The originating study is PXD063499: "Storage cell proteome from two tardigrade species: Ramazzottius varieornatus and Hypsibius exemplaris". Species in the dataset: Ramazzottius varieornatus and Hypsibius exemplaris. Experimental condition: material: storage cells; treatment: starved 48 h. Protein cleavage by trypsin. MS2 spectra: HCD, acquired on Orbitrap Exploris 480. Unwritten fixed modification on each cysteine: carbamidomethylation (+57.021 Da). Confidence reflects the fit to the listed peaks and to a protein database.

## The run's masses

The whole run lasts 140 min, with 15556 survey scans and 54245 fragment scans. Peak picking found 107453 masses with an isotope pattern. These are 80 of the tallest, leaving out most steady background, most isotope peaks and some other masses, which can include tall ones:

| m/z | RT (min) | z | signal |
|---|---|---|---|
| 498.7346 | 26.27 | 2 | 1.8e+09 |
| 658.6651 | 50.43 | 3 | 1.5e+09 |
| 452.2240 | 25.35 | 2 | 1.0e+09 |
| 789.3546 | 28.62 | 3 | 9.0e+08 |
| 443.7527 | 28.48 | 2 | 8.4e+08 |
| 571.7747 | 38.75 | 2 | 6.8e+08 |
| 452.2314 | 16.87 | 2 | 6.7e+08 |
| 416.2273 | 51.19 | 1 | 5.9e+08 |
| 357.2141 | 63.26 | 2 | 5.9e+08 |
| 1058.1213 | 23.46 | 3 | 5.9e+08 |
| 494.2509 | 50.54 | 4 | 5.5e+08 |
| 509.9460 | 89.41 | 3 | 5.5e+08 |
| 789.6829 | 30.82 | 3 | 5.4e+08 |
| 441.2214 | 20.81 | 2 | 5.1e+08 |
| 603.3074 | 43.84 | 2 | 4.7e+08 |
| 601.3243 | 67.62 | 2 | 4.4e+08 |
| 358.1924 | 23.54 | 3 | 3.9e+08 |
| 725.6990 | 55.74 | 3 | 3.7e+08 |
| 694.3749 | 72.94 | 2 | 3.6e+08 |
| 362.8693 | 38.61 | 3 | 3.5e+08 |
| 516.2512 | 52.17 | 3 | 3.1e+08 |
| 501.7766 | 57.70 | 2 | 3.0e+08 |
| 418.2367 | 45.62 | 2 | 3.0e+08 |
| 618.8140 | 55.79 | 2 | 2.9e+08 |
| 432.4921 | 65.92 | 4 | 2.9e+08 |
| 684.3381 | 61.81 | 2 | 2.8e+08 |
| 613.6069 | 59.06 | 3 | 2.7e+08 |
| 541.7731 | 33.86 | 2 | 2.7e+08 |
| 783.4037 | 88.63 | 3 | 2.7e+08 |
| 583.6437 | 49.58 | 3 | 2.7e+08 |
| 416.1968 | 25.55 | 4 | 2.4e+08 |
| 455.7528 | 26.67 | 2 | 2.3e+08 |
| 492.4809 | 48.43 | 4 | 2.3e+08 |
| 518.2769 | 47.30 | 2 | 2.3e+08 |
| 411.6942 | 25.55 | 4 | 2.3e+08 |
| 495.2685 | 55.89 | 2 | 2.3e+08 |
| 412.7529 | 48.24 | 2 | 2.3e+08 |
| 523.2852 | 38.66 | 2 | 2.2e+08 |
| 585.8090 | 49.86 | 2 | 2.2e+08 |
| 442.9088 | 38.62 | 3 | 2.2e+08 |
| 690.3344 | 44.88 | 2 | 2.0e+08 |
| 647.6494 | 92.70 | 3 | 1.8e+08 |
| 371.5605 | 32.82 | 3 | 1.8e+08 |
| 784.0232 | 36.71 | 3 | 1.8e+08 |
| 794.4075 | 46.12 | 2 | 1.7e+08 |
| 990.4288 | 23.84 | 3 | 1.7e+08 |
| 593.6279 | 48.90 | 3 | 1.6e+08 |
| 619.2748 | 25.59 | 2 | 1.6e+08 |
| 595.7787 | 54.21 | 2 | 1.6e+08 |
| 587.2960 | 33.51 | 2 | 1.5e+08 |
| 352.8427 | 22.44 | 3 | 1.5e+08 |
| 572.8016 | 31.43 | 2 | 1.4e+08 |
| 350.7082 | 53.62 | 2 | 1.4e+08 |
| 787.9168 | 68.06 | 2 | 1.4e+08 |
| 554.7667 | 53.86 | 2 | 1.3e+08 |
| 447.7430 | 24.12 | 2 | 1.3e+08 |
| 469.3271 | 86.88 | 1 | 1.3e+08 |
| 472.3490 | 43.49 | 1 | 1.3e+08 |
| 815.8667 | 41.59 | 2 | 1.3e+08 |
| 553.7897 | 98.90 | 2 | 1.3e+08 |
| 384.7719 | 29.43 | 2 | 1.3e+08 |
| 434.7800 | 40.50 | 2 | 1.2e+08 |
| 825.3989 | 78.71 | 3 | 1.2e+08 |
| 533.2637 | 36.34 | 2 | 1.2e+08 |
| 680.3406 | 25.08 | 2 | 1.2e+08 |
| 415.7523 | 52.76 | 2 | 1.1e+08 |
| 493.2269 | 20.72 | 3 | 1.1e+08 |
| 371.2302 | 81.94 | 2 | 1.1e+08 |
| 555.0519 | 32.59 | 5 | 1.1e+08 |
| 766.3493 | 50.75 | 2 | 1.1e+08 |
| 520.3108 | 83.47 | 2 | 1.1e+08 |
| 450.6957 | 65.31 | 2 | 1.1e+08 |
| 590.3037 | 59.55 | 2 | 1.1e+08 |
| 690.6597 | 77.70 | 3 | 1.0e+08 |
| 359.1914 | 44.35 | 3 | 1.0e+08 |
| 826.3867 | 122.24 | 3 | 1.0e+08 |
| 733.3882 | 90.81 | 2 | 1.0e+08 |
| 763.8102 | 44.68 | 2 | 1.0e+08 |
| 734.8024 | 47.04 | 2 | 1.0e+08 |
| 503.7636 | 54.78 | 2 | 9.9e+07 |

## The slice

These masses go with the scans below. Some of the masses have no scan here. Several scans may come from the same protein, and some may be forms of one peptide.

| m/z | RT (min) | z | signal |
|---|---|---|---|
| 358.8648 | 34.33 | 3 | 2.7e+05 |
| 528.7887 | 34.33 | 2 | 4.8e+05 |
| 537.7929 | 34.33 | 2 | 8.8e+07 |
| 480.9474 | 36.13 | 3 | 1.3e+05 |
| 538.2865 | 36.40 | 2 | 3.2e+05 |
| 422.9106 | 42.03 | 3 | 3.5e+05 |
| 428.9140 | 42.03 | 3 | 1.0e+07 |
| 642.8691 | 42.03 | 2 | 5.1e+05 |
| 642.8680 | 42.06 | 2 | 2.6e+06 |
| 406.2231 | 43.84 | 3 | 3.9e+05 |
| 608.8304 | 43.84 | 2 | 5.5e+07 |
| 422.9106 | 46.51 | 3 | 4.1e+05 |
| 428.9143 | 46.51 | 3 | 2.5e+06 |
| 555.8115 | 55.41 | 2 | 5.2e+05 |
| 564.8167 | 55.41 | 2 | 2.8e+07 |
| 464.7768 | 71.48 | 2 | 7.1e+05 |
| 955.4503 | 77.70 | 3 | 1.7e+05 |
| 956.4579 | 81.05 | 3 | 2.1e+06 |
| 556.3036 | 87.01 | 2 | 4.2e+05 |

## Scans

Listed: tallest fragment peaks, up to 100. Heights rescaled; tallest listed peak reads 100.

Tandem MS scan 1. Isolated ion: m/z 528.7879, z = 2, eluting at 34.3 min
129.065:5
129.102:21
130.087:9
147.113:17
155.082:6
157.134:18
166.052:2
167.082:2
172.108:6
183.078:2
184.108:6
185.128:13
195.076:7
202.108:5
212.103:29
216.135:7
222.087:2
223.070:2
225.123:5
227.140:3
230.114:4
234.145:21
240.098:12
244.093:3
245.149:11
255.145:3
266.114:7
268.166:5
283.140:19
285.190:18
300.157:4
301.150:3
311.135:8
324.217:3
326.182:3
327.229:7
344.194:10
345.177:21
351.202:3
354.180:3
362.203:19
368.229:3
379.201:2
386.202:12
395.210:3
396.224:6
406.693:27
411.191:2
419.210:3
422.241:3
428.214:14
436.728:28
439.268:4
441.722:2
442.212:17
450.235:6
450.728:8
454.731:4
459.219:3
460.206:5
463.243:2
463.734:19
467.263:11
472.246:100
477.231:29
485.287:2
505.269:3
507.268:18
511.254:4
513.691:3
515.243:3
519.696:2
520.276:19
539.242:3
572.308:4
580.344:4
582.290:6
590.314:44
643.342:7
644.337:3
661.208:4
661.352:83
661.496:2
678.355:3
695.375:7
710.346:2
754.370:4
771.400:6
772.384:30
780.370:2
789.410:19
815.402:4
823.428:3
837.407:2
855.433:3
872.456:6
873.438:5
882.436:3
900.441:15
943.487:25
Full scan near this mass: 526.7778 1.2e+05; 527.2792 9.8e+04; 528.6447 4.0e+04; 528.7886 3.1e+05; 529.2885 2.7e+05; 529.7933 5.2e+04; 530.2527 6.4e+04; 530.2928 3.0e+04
Peptide matches:
- LAT(-18.01)QALDQSK (0.90)
Protein: Cytosolic-abundant heat soluble protein 2 (CAHS2, J7MDG6)
Interpreted peaks: y1 = 147.113, y2 = 234.145, y3 = 362.203, y4 = 477.231, y5 = 590.314, y6 = 661.352, y7 = 789.410, y7^2+ = 395.210, y8^2+ = 436.728, y9 = 943.487, y9^2+ = 472.246, b2 = 185.128, b3 = 268.166, b4 = 396.224, b5 = 467.263, b6 = 580.344, b7 = 695.375, b8 = 823.428, y1-H2O = 129.102, y1-NH3 = 130.087, y2-H2O = 216.135, y3-H2O = 344.194, y3-NH3 = 345.177, y4-H2O = 459.219, y4-NH3 = 460.206, y5-H2O = 572.308, y6-H2O = 643.342, y7-H2O = 771.400, y7-NH3 = 772.384, y7-H2O^2+ = 386.202, y8-NH3^2+ = 428.214, y9-H2O^2+ = 463.243, y9-NH3^2+ = 463.734, b4-NH3 = 379.201, b5-NH3 = 450.235, a2 = 157.134, a4 = 368.229, a5 = 439.268, parent-NH3^2+ = 520.276, int. AT(-18.01) = 155.082, int. T(-18.01)Q-CO = 184.108, int. T(-18.01)Q = 212.103, int. DQ = 244.093, int. AT(-18.01)Q = 283.140, int. ALD = 300.157, int. AT(-18.01)QA = 354.180

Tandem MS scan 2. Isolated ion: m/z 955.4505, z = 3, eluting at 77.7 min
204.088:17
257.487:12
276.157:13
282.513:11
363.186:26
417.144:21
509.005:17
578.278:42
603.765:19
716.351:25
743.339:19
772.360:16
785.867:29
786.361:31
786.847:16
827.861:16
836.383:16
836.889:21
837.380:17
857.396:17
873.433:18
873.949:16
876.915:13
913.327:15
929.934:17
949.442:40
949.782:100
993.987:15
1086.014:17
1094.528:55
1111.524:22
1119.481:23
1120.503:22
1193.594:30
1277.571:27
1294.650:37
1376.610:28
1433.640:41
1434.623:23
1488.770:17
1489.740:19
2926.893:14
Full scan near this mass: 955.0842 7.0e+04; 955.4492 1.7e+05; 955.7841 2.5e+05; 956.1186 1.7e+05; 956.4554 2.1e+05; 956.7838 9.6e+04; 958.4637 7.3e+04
Peptide matches:
- M(+15.99)AT(-18.01)DVQVNFDSAVGHTVSGATTVSQSEK (0.25)
- M(+15.99)ATD(-18.01)VQVNFDSAVGHTVSGATTVSQSEK (0.10)
Protein: Cytosolic-abundant heat soluble protein 2 (CAHS2, J7MDG6), if the peptide is right
Interpreted peaks for the leading candidate: y2 = 276.157, y3 = 363.186, y5 = 578.278, y11 = 1094.528, y12 = 1193.594, y13 = 1294.650, y14^2+ = 716.351, y18^2+ = 873.433, b4 = 417.144, b7 = 743.339, b8 = 857.396, b10 = 1119.481, b12 = 1277.571, b13 = 1376.610, b14 = 1433.640, b16^2+ = 836.383, b16-NH3^2+ = 827.861, b17-H2O^2+ = 876.915, parent-H2O^3+ = 949.442, parent-NH3^3+ = 949.782, b16^2+ 13C = 836.889

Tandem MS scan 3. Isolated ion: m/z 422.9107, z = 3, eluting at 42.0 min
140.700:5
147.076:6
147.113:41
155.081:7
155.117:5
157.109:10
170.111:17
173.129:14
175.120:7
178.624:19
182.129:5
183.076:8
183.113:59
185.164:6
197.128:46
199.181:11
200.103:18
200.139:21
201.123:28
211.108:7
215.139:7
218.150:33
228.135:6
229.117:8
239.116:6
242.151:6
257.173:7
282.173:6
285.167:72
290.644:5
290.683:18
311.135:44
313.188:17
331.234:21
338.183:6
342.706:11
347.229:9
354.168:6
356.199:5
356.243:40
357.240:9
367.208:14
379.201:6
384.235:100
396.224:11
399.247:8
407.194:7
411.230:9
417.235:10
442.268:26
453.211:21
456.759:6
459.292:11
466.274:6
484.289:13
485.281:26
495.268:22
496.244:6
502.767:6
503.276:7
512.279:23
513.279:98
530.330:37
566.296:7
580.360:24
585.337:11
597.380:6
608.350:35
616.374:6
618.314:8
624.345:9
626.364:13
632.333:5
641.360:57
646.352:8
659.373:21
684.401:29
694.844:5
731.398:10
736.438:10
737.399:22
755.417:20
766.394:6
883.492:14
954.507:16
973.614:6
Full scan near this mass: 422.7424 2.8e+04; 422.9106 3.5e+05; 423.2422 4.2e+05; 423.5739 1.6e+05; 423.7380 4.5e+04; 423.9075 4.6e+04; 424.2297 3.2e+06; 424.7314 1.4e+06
Peptide matches:
- RQVELE(-18.01)AQLAK (0.80)
- RQVE(-18.01)LEAQLAK (0.05)
Protein: Cytosolic-abundant heat soluble protein 2 (CAHS2, J7MDG6)
Interpreted peaks for the leading candidate: y1 = 147.113, y2 = 218.150, y3 = 331.234, y4 = 459.292, y5 = 530.330, y6 = 641.360, y8 = 883.492, b2 = 285.167, b3 = 384.235, b4 = 513.279, b5 = 626.364, b6 = 737.399, y2-H2O = 200.139, y2-NH3 = 201.123, y4-NH3 = 442.268, y7-H2O = 736.438, b3-NH3 = 367.208, b4-H2O = 495.268, b5-H2O = 608.350, a2 = 257.173, a3 = 356.243, a4 = 485.281, parent-NH3^3+ = 417.235, int. E(-18.01)A-CO = 155.081, int. E(-18.01)A = 183.076, int. AQ = 200.103, int. VE-H2O = 211.108, int. QV = 228.135, int. VE = 229.117, int. QL = 242.151, int. E(-18.01)AQ = 311.135, int. AQL = 313.188, int. ELE(-18.01) = 354.168

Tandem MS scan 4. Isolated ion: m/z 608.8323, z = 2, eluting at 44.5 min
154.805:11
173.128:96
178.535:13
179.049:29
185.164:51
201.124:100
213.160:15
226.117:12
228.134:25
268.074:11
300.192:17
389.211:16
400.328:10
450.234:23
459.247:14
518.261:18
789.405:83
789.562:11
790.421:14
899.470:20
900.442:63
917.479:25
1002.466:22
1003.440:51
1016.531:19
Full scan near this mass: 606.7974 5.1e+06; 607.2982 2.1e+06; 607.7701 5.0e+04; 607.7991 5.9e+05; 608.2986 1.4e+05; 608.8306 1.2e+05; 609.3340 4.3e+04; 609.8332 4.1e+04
Peptide matches:
- SLVQGTIENQK (0.98)
Protein: Cytosolic-abundant heat soluble protein 2 (CAHS2, J7MDG6)
Interpreted peaks: y3 = 389.211, y4 = 518.261, y7 = 789.405, y8 = 917.479, y8^2+ = 459.247, y9 = 1016.531, b2 = 201.124, b3 = 300.192, y8-H2O = 899.470, y8-NH3 = 900.442, y8-H2O^2+ = 450.234, a2 = 173.128, int. LV-CO = 185.164, int. LV = 213.160, int. VQ = 228.134

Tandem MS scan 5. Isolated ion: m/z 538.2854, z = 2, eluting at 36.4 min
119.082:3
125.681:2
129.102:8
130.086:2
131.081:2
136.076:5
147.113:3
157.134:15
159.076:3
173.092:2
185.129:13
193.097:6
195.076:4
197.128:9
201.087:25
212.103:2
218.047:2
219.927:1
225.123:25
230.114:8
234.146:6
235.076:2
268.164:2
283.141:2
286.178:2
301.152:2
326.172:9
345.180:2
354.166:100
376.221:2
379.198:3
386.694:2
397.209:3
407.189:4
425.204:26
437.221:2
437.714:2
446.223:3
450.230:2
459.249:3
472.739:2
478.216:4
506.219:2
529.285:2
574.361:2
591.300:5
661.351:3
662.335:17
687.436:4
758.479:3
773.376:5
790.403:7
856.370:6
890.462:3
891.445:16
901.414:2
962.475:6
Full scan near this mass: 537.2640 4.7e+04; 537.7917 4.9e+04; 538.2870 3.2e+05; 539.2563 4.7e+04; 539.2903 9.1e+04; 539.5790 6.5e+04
Relative to scan 1, the neutral mass is about 18.99 Da heavier. Shared peaks include scan 1's b2, y1 and y2. Moved by the same mass, divided by the ion's charge: scan 1's y8^2+ to 446.223, y9 to 962.475.
Peptide matches:
- LATQALDQ(+0.98)SK (0.98)
Protein: Cytosolic-abundant heat soluble protein 2 (CAHS2, J7MDG6)
Interpreted peaks: y1 = 147.113, y2 = 234.146, y4 = 478.216, y5 = 591.300, y6 = 662.335, y7 = 790.403, y8 = 891.445, y8^2+ = 446.223, y9 = 962.475, b2 = 185.129, b3 = 286.178, y1-H2O = 129.102, y1-NH3 = 130.086, y3-H2O = 345.180, y7-NH3 = 773.376, y7-H2O^2+ = 386.694, y8-H2O^2+ = 437.221, y8-NH3^2+ = 437.714, y9-H2O^2+ = 472.739, b3-H2O = 268.164, b4-NH3 = 397.209, a2 = 157.134, parent-H2O^2+ = 529.285, int. ATQ-H2O = 283.141, int. ATQ = 301.152

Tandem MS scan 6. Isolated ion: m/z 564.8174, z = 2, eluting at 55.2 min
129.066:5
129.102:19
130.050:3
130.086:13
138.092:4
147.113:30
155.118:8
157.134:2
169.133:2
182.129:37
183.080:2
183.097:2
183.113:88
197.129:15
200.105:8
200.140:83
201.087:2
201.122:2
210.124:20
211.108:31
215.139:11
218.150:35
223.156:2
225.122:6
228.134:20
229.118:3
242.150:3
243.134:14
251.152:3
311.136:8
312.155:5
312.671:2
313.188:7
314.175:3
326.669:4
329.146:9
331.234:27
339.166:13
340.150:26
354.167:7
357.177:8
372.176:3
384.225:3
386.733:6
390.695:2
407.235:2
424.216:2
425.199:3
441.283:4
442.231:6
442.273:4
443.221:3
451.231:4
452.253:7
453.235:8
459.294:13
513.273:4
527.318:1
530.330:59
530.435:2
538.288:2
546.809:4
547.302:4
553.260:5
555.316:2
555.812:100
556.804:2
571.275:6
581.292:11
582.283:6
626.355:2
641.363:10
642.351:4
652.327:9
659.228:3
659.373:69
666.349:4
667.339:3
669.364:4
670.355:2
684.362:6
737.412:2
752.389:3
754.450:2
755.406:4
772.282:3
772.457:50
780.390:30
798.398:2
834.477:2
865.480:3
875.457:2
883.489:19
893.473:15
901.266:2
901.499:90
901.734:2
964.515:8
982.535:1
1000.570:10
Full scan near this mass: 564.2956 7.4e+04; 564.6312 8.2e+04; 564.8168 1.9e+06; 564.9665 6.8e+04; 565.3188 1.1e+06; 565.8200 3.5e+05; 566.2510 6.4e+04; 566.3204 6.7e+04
Peptide matches:
- QVELEAQLAK (0.99)
Protein: Cytosolic-abundant heat soluble protein 2 (CAHS2, J7MDG6)
Interpreted peaks: y1 = 147.113, y2 = 218.150, y3 = 331.234, y4 = 459.294, y5 = 530.330, y6 = 659.373, y7 = 772.457, y7^2+ = 386.733, y8 = 901.499, y9 = 1000.570, b2 = 228.134, b3 = 357.177, b7 = 798.398, y1-H2O = 129.102, y1-NH3 = 130.086, y2-NH3 = 201.122, y4-H2O = 441.283, y6-H2O = 641.363, y6-NH3 = 642.351, y7-H2O = 754.450, y8-H2O = 883.489, b2-H2O = 210.124, b2-NH3 = 211.108, b3-H2O = 339.166, b3-NH3 = 340.150, b4-H2O = 452.253, b4-NH3 = 453.235, b5-H2O = 581.292, b5-NH3 = 582.283, b6-H2O = 652.327, b7-H2O = 780.390, b8-H2O = 893.473, b9-H2O = 964.515, a2 = 200.140, parent-H2O^2+ = 555.812, int. AQ = 200.105, int. EA = 201.087, int. EL-CO = 215.139, int. EL-H2O = 225.122, int. VE = 229.118, int. QL = 242.150, int. EL = 243.134, int. EAQ-H2O = 311.136, int. AQL = 313.188, int. EAQ = 329.146, int. ELE-H2O = 354.167, int. ELE = 372.176, int. AQLA = 384.225, int. LEAQ = 442.231

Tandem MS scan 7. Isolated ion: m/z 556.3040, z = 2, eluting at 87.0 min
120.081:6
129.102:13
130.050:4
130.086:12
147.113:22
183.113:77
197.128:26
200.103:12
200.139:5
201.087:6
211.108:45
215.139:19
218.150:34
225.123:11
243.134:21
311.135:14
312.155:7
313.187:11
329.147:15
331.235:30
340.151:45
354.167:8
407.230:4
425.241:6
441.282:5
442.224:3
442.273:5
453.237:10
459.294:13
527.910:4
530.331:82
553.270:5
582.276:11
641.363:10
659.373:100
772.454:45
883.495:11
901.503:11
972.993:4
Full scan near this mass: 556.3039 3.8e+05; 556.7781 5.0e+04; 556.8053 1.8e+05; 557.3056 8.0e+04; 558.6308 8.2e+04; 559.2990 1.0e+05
Relative to scan 6, the neutral mass is about 17.03 Da lighter. Shared peaks include scan 6's y1, y2, y3, y4, y5, y6, y7 and y8. Shifted by that mass: scan 6's b2 to 211.108, b3 to 340.151.
Peptide matches:
- (-17.03)-QVELEAQLAK (0.99)
Protein: Cytosolic-abundant heat soluble protein 2 (CAHS2, J7MDG6)
Interpreted peaks: y1 = 147.113, y2 = 218.150, y3 = 331.235, y4 = 459.294, y5 = 530.331, y6 = 659.373, y7 = 772.454, y8 = 901.503, b2 = 211.108, b3 = 340.151, b4 = 453.237, b5 = 582.276, y1-H2O = 129.102, y1-NH3 = 130.086, y2-H2O = 200.139, y4-H2O = 441.282, y6-H2O = 641.363, y8-H2O = 883.495, a2 = 183.113, a3 = 312.155, a4 = 425.241, int. AQ = 200.103, int. EA = 201.087, int. EL-CO = 215.139, int. EL-H2O = 225.123, int. EL = 243.134, int. EAQ-H2O = 311.135, int. AQL = 313.187, int. EAQ = 329.147

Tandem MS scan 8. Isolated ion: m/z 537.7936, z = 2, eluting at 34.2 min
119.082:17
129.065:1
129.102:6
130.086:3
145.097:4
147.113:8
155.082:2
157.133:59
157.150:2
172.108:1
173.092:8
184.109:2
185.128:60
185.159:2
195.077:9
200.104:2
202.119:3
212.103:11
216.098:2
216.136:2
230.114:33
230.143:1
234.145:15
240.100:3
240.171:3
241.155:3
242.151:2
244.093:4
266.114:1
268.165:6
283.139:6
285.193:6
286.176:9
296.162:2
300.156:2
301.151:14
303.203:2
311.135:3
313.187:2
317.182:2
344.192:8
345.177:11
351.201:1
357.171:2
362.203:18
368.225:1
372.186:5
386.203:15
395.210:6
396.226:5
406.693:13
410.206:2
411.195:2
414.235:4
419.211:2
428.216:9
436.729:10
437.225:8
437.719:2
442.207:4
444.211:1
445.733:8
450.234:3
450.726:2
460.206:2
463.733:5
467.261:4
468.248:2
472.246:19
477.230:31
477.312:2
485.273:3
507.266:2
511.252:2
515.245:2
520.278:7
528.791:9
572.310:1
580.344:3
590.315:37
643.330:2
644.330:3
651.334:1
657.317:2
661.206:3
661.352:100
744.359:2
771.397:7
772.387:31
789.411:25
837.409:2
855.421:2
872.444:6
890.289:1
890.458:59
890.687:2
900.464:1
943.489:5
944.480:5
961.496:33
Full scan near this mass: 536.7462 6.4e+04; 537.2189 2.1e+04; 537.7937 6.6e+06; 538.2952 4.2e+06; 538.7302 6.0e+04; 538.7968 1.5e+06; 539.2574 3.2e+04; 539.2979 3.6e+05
Relative to scan 5, the neutral mass is about 0.98 Da lighter. Shared peaks include scan 5's b2, b3, y1 and y2. Moved by the same mass: that scan's y4 to 477.230, y5 to 590.315, y6 to 661.352, y7 to 789.411, y8 to 890.458.
Peptide matches:
- LATQALDQSK (0.99)
Protein: Cytosolic-abundant heat soluble protein 2 (CAHS2, J7MDG6)
Interpreted peaks: y1 = 147.113, y2 = 234.145, y3 = 362.203, y4 = 477.230, y5 = 590.315, y6 = 661.352, y7 = 789.411, y7^2+ = 395.210, y8 = 890.458, y8^2+ = 445.733, y9 = 961.496, b2 = 185.128, b3 = 286.176, b4 = 414.235, b5 = 485.273, y1-H2O = 129.102, y1-NH3 = 130.086, y2-H2O = 216.136, y3-H2O = 344.192, y3-NH3 = 345.177, y4-NH3 = 460.206, y5-H2O = 572.310, y6-NH3 = 644.330, y7-H2O = 771.397, y7-NH3 = 772.387, y7-H2O^2+ = 386.203, y8-H2O = 872.444, y8-H2O^2+ = 436.729, y9-H2O = 943.489, y9-H2O^2+ = 472.246, b3-H2O = 268.165, b4-H2O = 396.226, b5-H2O = 467.261, b5-NH3 = 468.248, b6-H2O = 580.344, a2 = 157.133, parent-H2O^2+ = 528.791, int. AT-CO = 145.097, int. AT-H2O = 155.082, int. QA-CO = 172.108, int. AT = 173.092, int. QA = 200.104, int. TQ-CO = 202.119, int. TQ-H2O = 212.103, int. QS = 216.098, int. TQ = 230.114, int. DQ = 244.093, int. ATQ-H2O = 283.139, int. ALD = 300.156, int. ATQ = 301.151, int. QAL = 313.187, int. ATQA = 372.186, int. QALD = 428.216, int. LDQS = 444.211

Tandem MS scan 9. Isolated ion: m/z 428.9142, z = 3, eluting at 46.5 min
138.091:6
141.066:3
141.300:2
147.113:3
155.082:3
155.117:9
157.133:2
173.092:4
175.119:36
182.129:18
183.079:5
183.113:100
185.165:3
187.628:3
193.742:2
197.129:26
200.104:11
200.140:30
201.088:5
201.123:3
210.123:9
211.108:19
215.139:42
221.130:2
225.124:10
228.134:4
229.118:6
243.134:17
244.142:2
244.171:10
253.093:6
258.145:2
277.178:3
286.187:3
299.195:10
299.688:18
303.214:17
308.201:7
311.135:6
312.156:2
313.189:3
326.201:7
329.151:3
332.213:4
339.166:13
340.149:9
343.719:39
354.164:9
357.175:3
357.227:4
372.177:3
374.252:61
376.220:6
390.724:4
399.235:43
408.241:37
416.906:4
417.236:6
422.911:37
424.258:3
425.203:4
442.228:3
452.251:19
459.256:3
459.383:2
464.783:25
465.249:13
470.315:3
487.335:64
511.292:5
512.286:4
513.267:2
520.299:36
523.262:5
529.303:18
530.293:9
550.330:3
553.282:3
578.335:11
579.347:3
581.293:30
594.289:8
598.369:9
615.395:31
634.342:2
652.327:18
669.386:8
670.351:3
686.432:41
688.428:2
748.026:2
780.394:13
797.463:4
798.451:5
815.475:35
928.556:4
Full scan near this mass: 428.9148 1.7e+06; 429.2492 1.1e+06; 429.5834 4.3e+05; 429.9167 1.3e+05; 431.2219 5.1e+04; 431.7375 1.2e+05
Against scan 6, this peptide measures about 156.10 Da heavier. The peaks in common include that scan's b2 and b3. Moved by the same mass: scan 6's y1 to 303.214 (y2 here), y2 to 374.252 (y3 here), y3 to 487.335 (y4 here), y4 to 615.395 (y5 here), y5 to 686.432 (y6 here).
Peptide matches:
- QVELEAQLAKR (0.99)
Protein: Cytosolic-abundant heat soluble protein 2 (CAHS2, J7MDG6)
Interpreted peaks: y1 = 175.119, y2 = 303.214, y3 = 374.252, y3^2+ = 187.628, y4 = 487.335, y4^2+ = 244.171, y5 = 615.395, y5^2+ = 308.201, y6 = 686.432, y6^2+ = 343.719, y7 = 815.475, y7^2+ = 408.241, y8 = 928.556, y8^2+ = 464.783, y9^2+ = 529.303, b2 = 228.134, b3 = 357.175, y2-NH3 = 286.187, y3-NH3 = 357.227, y5-NH3 = 598.369, y5-NH3^2+ = 299.688, y7-H2O = 797.463, y7-NH3 = 798.451, y7-H2O^2+ = 399.235, y9-H2O^2+ = 520.299, b2-H2O = 210.123, b2-NH3 = 211.108, b3-H2O = 339.166, b3-NH3 = 340.149, b4-H2O = 452.251, b5-H2O = 581.293, b6-H2O = 652.327, b7-H2O = 780.394, a2 = 200.140, parent-H2O^3+ = 422.911, int. EA-CO = 173.092, int. AQ = 200.104, int. EA = 201.088, int. VE-CO = 201.123, int. EL-CO = 215.139, int. EL-H2O = 225.124, int. VE = 229.118, int. EL = 243.134, int. AQL = 313.189, int. ELE-H2O = 354.164, int. ELE = 372.177, int. LEAQ = 442.228

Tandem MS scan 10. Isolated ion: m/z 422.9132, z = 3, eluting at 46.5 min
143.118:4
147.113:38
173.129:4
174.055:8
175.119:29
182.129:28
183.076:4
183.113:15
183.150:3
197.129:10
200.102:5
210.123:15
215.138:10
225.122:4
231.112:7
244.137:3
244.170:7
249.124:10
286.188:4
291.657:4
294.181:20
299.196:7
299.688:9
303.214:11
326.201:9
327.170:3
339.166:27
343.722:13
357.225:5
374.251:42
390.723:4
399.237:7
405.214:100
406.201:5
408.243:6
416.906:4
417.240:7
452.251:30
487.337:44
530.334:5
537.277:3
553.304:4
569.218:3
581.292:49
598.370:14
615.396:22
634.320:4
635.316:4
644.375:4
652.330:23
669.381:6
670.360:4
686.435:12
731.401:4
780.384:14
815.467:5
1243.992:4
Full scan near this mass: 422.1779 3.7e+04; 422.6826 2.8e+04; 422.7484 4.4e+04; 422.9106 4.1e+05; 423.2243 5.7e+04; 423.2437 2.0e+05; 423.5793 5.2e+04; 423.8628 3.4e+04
Against scan 9, this peptide measures about 18.00 Da lighter. The peaks in common include scan 9's y3, y4, y4^2+, y5, y6, y6^2+, y7 and y7^2+. Shifted by that mass: that scan's b3 to 339.166.
Peptide matches:
- QVE(-18.01)LEAQLAKR (0.75)
- QVELE(-18.01)AQLAKR (0.10)
Protein: Cytosolic-abundant heat soluble protein 2 (CAHS2, J7MDG6)
Interpreted peaks for the leading candidate: y1 = 175.119, y2 = 303.214, y3 = 374.251, y4 = 487.337, y4^2+ = 244.170, y5 = 615.396, y6 = 686.435, y6^2+ = 343.722, y7 = 815.467, y7^2+ = 408.243, b3 = 339.166, b4 = 452.251, b5 = 581.292, b6 = 652.330, b7 = 780.384, y2-NH3 = 286.188, y3-NH3 = 357.225, y5-NH3 = 598.370, y5-NH3^2+ = 299.688, y7-H2O^2+ = 399.237, b2-H2O = 210.123, b6-H2O = 634.320, b6-NH3 = 635.316, parent-H2O^3+ = 416.906, parent-NH3^3+ = 417.240, int. E(-18.01)L-CO = 197.129, int. AQ = 200.102, int. E(-18.01)L = 225.122

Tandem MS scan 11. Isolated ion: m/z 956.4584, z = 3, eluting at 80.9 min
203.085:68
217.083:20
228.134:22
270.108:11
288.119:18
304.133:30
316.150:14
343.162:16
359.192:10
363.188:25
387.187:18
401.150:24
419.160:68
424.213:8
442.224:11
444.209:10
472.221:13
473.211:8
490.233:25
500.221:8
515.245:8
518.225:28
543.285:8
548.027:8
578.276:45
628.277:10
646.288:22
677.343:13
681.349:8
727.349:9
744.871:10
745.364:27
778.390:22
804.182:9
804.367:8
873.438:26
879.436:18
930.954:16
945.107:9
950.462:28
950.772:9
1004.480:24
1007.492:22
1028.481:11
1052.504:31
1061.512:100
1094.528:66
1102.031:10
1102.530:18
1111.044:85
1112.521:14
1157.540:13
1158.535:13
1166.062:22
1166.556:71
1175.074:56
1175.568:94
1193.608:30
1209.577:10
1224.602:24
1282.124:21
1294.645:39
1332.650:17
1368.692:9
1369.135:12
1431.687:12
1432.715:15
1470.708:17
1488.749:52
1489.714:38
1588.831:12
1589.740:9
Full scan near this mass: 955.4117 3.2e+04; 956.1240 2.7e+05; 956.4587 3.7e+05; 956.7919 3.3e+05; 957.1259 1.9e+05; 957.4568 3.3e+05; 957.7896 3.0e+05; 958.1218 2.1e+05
Peptide matches:
- MATDVQVNFDSAVGHTVSGATTVSQSEK as its M+1 isotope (0.99)
Protein: Cytosolic-abundant heat soluble protein 2 (CAHS2, J7MDG6)
Interpreted peaks: y3 = 363.188, y5 = 578.276, y6 = 677.343, y7 = 778.390, y8 = 879.436, y9 = 950.462, y10 = 1007.492, y11 = 1094.528, y12 = 1193.608, y13 = 1294.645, y14 = 1431.687, y15 = 1488.749, y15^2+ = 744.871, y18^2+ = 873.438, y19^2+ = 930.954, y20^2+ = 1004.480, y21^2+ = 1061.512, y22^2+ = 1111.044, y23^2+ = 1175.074, y24^2+ = 1224.602, y25^2+ = 1282.124, y26^2+ = 1332.650, b2 = 203.085, b3 = 304.133, b4 = 419.160, b5 = 518.225, b6 = 646.288, b7 = 745.364, y12-H2O = 1175.568, y15-H2O = 1470.708, y21-H2O^2+ = 1052.504, y22-H2O^2+ = 1102.031, y22-NH3^2+ = 1102.530, y23-H2O^2+ = 1166.062, y23-NH3^2+ = 1166.556, b4-H2O = 401.150, b5-H2O = 500.221, b6-H2O = 628.277, b7-H2O = 727.349, a5 = 490.233, int. TD = 217.083, int. VQ = 228.134, int. ATD-H2O = 270.108, int. ATD = 288.119, int. TDV = 316.150, int. DVQ = 343.162, int. ATDV = 387.187, int. TDVQ = 444.209

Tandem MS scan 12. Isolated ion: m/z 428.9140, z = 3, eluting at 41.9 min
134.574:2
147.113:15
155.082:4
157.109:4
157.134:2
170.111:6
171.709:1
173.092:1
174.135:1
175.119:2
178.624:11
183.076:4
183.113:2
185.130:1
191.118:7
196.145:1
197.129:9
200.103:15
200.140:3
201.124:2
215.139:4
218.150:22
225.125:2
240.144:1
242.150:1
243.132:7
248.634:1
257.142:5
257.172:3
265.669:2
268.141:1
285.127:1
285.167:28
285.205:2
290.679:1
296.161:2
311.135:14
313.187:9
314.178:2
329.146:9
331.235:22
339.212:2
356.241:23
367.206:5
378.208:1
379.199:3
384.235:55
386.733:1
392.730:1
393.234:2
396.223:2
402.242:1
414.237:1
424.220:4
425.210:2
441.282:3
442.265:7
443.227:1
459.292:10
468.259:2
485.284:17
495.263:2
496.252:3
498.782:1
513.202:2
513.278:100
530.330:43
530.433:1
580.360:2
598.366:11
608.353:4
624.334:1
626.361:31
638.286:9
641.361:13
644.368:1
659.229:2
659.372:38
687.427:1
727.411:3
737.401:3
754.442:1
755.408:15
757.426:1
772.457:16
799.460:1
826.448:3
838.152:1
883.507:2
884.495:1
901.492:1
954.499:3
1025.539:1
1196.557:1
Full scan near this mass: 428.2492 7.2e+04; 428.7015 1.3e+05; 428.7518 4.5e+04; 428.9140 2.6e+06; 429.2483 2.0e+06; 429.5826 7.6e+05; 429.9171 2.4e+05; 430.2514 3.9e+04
Compared with scan 6, this peptide measures about 156.10 Da heavier. The peaks in common include that scan's y2, y3, y4, y5, y6, y7, y7^2+ and y8. Shifted by that mass: scan 6's b2 to 384.235 (b3 here), b3 to 513.278 (b4 here), b7 to 954.499 (b8 here).
Peptide matches:
- RQVELEAQLAK (0.99)
Protein: Cytosolic-abundant heat soluble protein 2 (CAHS2, J7MDG6)
Interpreted peaks: y1 = 147.113, y2 = 218.150, y3 = 331.235, y4 = 459.292, y5 = 530.330, y5^2+ = 265.669, y6 = 659.372, y7 = 772.457, y7^2+ = 386.733, y8 = 901.492, b2 = 285.167, b3 = 384.235, b4 = 513.278, b4^2+ = 257.142, b5 = 626.361, b6 = 755.408, b6^2+ = 378.208, b7 = 826.448, b8 = 954.499, y2-H2O = 200.140, y2-NH3 = 201.124, y4-H2O = 441.282, y4-NH3 = 442.265, y6-H2O = 641.361, y7-H2O = 754.442, b2-NH3 = 268.141, b2-NH3^2+ = 134.574, b3-NH3 = 367.206, b4-H2O = 495.263, b4-NH3 = 496.252, b5-H2O = 608.353, b6-H2O = 737.401, a2 = 257.172, a3 = 356.241, a4 = 485.284, a5 = 598.366, a6 = 727.411, int. LA-CO = 157.134, int. LA = 185.130, int. AQ = 200.103, int. EL-CO = 215.139, int. EL-H2O = 225.125, int. QL = 242.150, int. EL = 243.132, int. EAQ-H2O = 311.135, int. AQL = 313.187, int. EAQ = 329.146

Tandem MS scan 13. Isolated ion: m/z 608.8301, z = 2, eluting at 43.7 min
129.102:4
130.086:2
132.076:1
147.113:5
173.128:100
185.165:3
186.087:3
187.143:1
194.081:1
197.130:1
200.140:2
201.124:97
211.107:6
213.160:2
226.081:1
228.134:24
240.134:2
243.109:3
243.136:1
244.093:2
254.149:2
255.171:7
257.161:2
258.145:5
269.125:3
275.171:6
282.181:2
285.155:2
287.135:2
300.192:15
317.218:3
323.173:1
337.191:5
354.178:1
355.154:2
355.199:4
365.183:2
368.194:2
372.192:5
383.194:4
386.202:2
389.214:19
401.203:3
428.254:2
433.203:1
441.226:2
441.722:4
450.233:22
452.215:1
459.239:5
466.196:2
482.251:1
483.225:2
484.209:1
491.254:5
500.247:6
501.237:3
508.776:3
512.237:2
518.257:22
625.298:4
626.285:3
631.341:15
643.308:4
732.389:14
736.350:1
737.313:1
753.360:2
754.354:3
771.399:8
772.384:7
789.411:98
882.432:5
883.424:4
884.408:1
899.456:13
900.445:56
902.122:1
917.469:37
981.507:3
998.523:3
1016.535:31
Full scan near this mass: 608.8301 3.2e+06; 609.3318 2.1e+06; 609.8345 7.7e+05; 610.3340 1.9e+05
Same precursor as scan 4. Recurring here: scan 4's b2, b3, y3, y4, y7, y8, y8^2+ and y9.
Peptide matches:
- SLVQGTIENQK (0.99)
Protein: Cytosolic-abundant heat soluble protein 2 (CAHS2, J7MDG6)
Interpreted peaks: y1 = 147.113, y2 = 275.171, y3 = 389.214, y4 = 518.257, y5 = 631.341, y6 = 732.389, y7 = 789.411, y8 = 917.469, y8^2+ = 459.239, y9 = 1016.535, y9^2+ = 508.776, b2 = 201.124, b3 = 300.192, b4 = 428.254, y1-H2O = 129.102, y1-NH3 = 130.086, y2-H2O = 257.161, y2-NH3 = 258.145, y3-NH3 = 372.192, y4-H2O = 500.247, y7-H2O = 771.399, y7-NH3 = 772.384, y7-H2O^2+ = 386.202, y8-H2O = 899.456, y8-NH3 = 900.445, y8-H2O^2+ = 450.233, y9-H2O = 998.523, b3-H2O = 282.181, a2 = 173.128, int. LV-CO = 185.165, int. QG = 186.087, int. VQ-CO = 200.140, int. LV = 213.160, int. EN-H2O = 226.081, int. VQ = 228.134, int. NQ = 243.109, int. IE = 243.136, int. EN = 244.093, int. QGT-H2O = 269.125, int. VQG = 285.155, int. QGT = 287.135, int. GTIE = 401.203

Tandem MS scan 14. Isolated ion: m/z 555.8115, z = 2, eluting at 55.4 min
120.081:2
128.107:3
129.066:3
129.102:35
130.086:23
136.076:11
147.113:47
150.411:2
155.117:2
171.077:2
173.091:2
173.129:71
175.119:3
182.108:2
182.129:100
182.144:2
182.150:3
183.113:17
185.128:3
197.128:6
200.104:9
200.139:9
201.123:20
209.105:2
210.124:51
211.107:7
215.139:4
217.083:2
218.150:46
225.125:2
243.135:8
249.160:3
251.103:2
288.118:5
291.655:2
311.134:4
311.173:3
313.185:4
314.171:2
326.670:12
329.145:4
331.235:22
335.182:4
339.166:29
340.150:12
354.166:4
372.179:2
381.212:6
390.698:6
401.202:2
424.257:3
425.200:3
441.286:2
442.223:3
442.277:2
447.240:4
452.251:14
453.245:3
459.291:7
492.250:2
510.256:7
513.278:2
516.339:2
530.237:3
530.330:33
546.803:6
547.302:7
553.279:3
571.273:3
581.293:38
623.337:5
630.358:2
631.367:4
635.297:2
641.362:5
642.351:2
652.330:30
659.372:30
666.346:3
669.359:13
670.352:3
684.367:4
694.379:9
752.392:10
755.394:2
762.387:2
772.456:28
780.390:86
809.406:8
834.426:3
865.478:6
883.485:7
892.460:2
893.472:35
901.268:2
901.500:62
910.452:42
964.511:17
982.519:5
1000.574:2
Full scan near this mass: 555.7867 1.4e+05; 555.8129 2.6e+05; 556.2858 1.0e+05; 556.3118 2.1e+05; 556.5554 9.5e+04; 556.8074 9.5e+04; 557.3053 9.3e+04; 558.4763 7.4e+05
Peptide matches: none found

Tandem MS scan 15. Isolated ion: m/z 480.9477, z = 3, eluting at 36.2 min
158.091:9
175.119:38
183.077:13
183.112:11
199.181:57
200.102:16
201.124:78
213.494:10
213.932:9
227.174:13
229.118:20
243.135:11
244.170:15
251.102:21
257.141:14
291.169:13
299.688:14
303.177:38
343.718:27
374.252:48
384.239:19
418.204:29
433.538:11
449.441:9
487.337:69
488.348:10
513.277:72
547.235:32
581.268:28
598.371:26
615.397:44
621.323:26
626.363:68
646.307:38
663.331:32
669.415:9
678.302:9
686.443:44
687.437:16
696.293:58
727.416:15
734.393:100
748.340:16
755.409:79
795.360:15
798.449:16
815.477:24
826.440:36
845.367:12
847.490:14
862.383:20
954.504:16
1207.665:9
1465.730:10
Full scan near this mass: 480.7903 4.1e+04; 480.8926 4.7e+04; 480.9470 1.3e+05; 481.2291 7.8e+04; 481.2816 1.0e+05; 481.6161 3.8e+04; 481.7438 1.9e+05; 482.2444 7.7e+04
Against scan 9, this peptide measures about 156.10 Da heavier. Shared peaks include that scan's y1, y3, y4, y4^2+, y5, y6, y6^2+ and y7. Shifted by that mass: scan 9's b2 to 384.239 (b3 here), b3 to 513.277 (b4 here).
Peptide matches:
- RQVELEAQLAKR (0.99)
Protein: Cytosolic-abundant heat soluble protein 2 (CAHS2, J7MDG6)
Interpreted peaks: y1 = 175.119, y3 = 374.252, y4 = 487.337, y4^2+ = 244.170, y5 = 615.397, y6 = 686.443, y6^2+ = 343.718, y7 = 815.477, b3 = 384.239, b4 = 513.277, b4^2+ = 257.141, b5 = 626.363, b6 = 755.409, b7 = 826.440, b8 = 954.504, y1-NH3 = 158.091, y5-NH3 = 598.371, y5-NH3^2+ = 299.688, y6-NH3 = 669.415, y7-NH3 = 798.449, a6 = 727.416, int. AQ = 200.102, int. VE-CO = 201.124, int. VE = 229.118, int. EL = 243.135

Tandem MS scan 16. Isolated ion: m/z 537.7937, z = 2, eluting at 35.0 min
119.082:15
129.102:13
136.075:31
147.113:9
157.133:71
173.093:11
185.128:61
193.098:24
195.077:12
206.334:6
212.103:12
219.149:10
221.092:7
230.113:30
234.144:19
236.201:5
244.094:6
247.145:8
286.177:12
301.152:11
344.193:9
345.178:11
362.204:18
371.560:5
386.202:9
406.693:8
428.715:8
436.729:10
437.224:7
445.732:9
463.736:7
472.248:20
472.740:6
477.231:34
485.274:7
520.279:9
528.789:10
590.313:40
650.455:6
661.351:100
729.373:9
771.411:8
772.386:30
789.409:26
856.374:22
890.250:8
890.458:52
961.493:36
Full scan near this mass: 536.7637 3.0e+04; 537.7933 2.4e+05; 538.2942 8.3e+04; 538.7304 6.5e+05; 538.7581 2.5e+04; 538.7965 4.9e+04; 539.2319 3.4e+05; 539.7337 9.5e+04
The same precursor as scan 8. Recurring here: scan 8's y3, y4, y5, y6, y7, y8, y8^2+ and y9.
Peptide matches:
- LATQALDQSK (0.99)
Protein: Cytosolic-abundant heat soluble protein 2 (CAHS2, J7MDG6)
Interpreted peaks: y1 = 147.113, y2 = 234.144, y3 = 362.204, y4 = 477.231, y5 = 590.313, y6 = 661.351, y7 = 789.409, y8 = 890.458, y8^2+ = 445.732, y9 = 961.493, b2 = 185.128, b3 = 286.177, b5 = 485.274, y1-H2O = 129.102, y3-H2O = 344.193, y3-NH3 = 345.178, y7-NH3 = 772.386, y7-H2O^2+ = 386.202, y8-H2O^2+ = 436.729, y8-NH3^2+ = 437.224, y9-H2O^2+ = 472.248, y9-NH3^2+ = 472.740, a2 = 157.133, parent-H2O^2+ = 528.789, int. AT = 173.093, int. TQ-H2O = 212.103, int. TQ = 230.113, int. DQ = 244.094, int. ATQ = 301.152

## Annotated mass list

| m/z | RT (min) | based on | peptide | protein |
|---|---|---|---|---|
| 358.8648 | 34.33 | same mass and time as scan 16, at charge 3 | LATQALDQSK | CAHS2 |
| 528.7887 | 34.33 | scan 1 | LAT(-18.01)QALDQSK | CAHS2 |
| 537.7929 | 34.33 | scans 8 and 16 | LATQALDQSK | CAHS2 |
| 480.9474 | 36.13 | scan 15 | RQVELEAQLAKR | CAHS2 |
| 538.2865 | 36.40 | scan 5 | LATQALDQ(+0.98)SK | CAHS2 |
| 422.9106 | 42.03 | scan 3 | RQVELE(-18.01)AQLAK (site uncertain) | CAHS2 |
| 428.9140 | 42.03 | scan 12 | RQVELEAQLAK | CAHS2 |
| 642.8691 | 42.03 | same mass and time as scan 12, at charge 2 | RQVELEAQLAK | CAHS2 |
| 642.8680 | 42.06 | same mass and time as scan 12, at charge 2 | RQVELEAQLAK | CAHS2 |
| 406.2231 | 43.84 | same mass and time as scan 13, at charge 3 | SLVQGTIENQK | CAHS2 |
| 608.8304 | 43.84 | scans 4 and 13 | SLVQGTIENQK | CAHS2 |
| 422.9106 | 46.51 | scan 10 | QVE(-18.01)LEAQLAKR (site uncertain) | CAHS2 |
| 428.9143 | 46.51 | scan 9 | QVELEAQLAKR | CAHS2 |
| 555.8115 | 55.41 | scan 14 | unknown | - |
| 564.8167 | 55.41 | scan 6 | QVELEAQLAK | CAHS2 |
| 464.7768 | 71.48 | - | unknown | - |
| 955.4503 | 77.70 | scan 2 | M(+15.99)AT(-18.01)DVQVNFDSAVGHTVSGATTVSQSEK (only a guess) | CAHS2, if the peptide is right |
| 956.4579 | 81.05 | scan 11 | MATDVQVNFDSAVGHTVSGATTVSQSEK as its M+1 isotope | CAHS2 |
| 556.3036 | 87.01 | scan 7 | (-17.03)-QVELEAQLAK | CAHS2 |

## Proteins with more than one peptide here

- Scans 1, 3, 4, 5, 6, 7, 8, 9, 10, 11, 12, 13, 15 and 16: 7 peptides of Cytosolic-abundant heat soluble protein 2 (CAHS2, J7MDG6). These scans cover residues 143-165 and 173-210 of its 216 residues. Scan 2 may belong here too.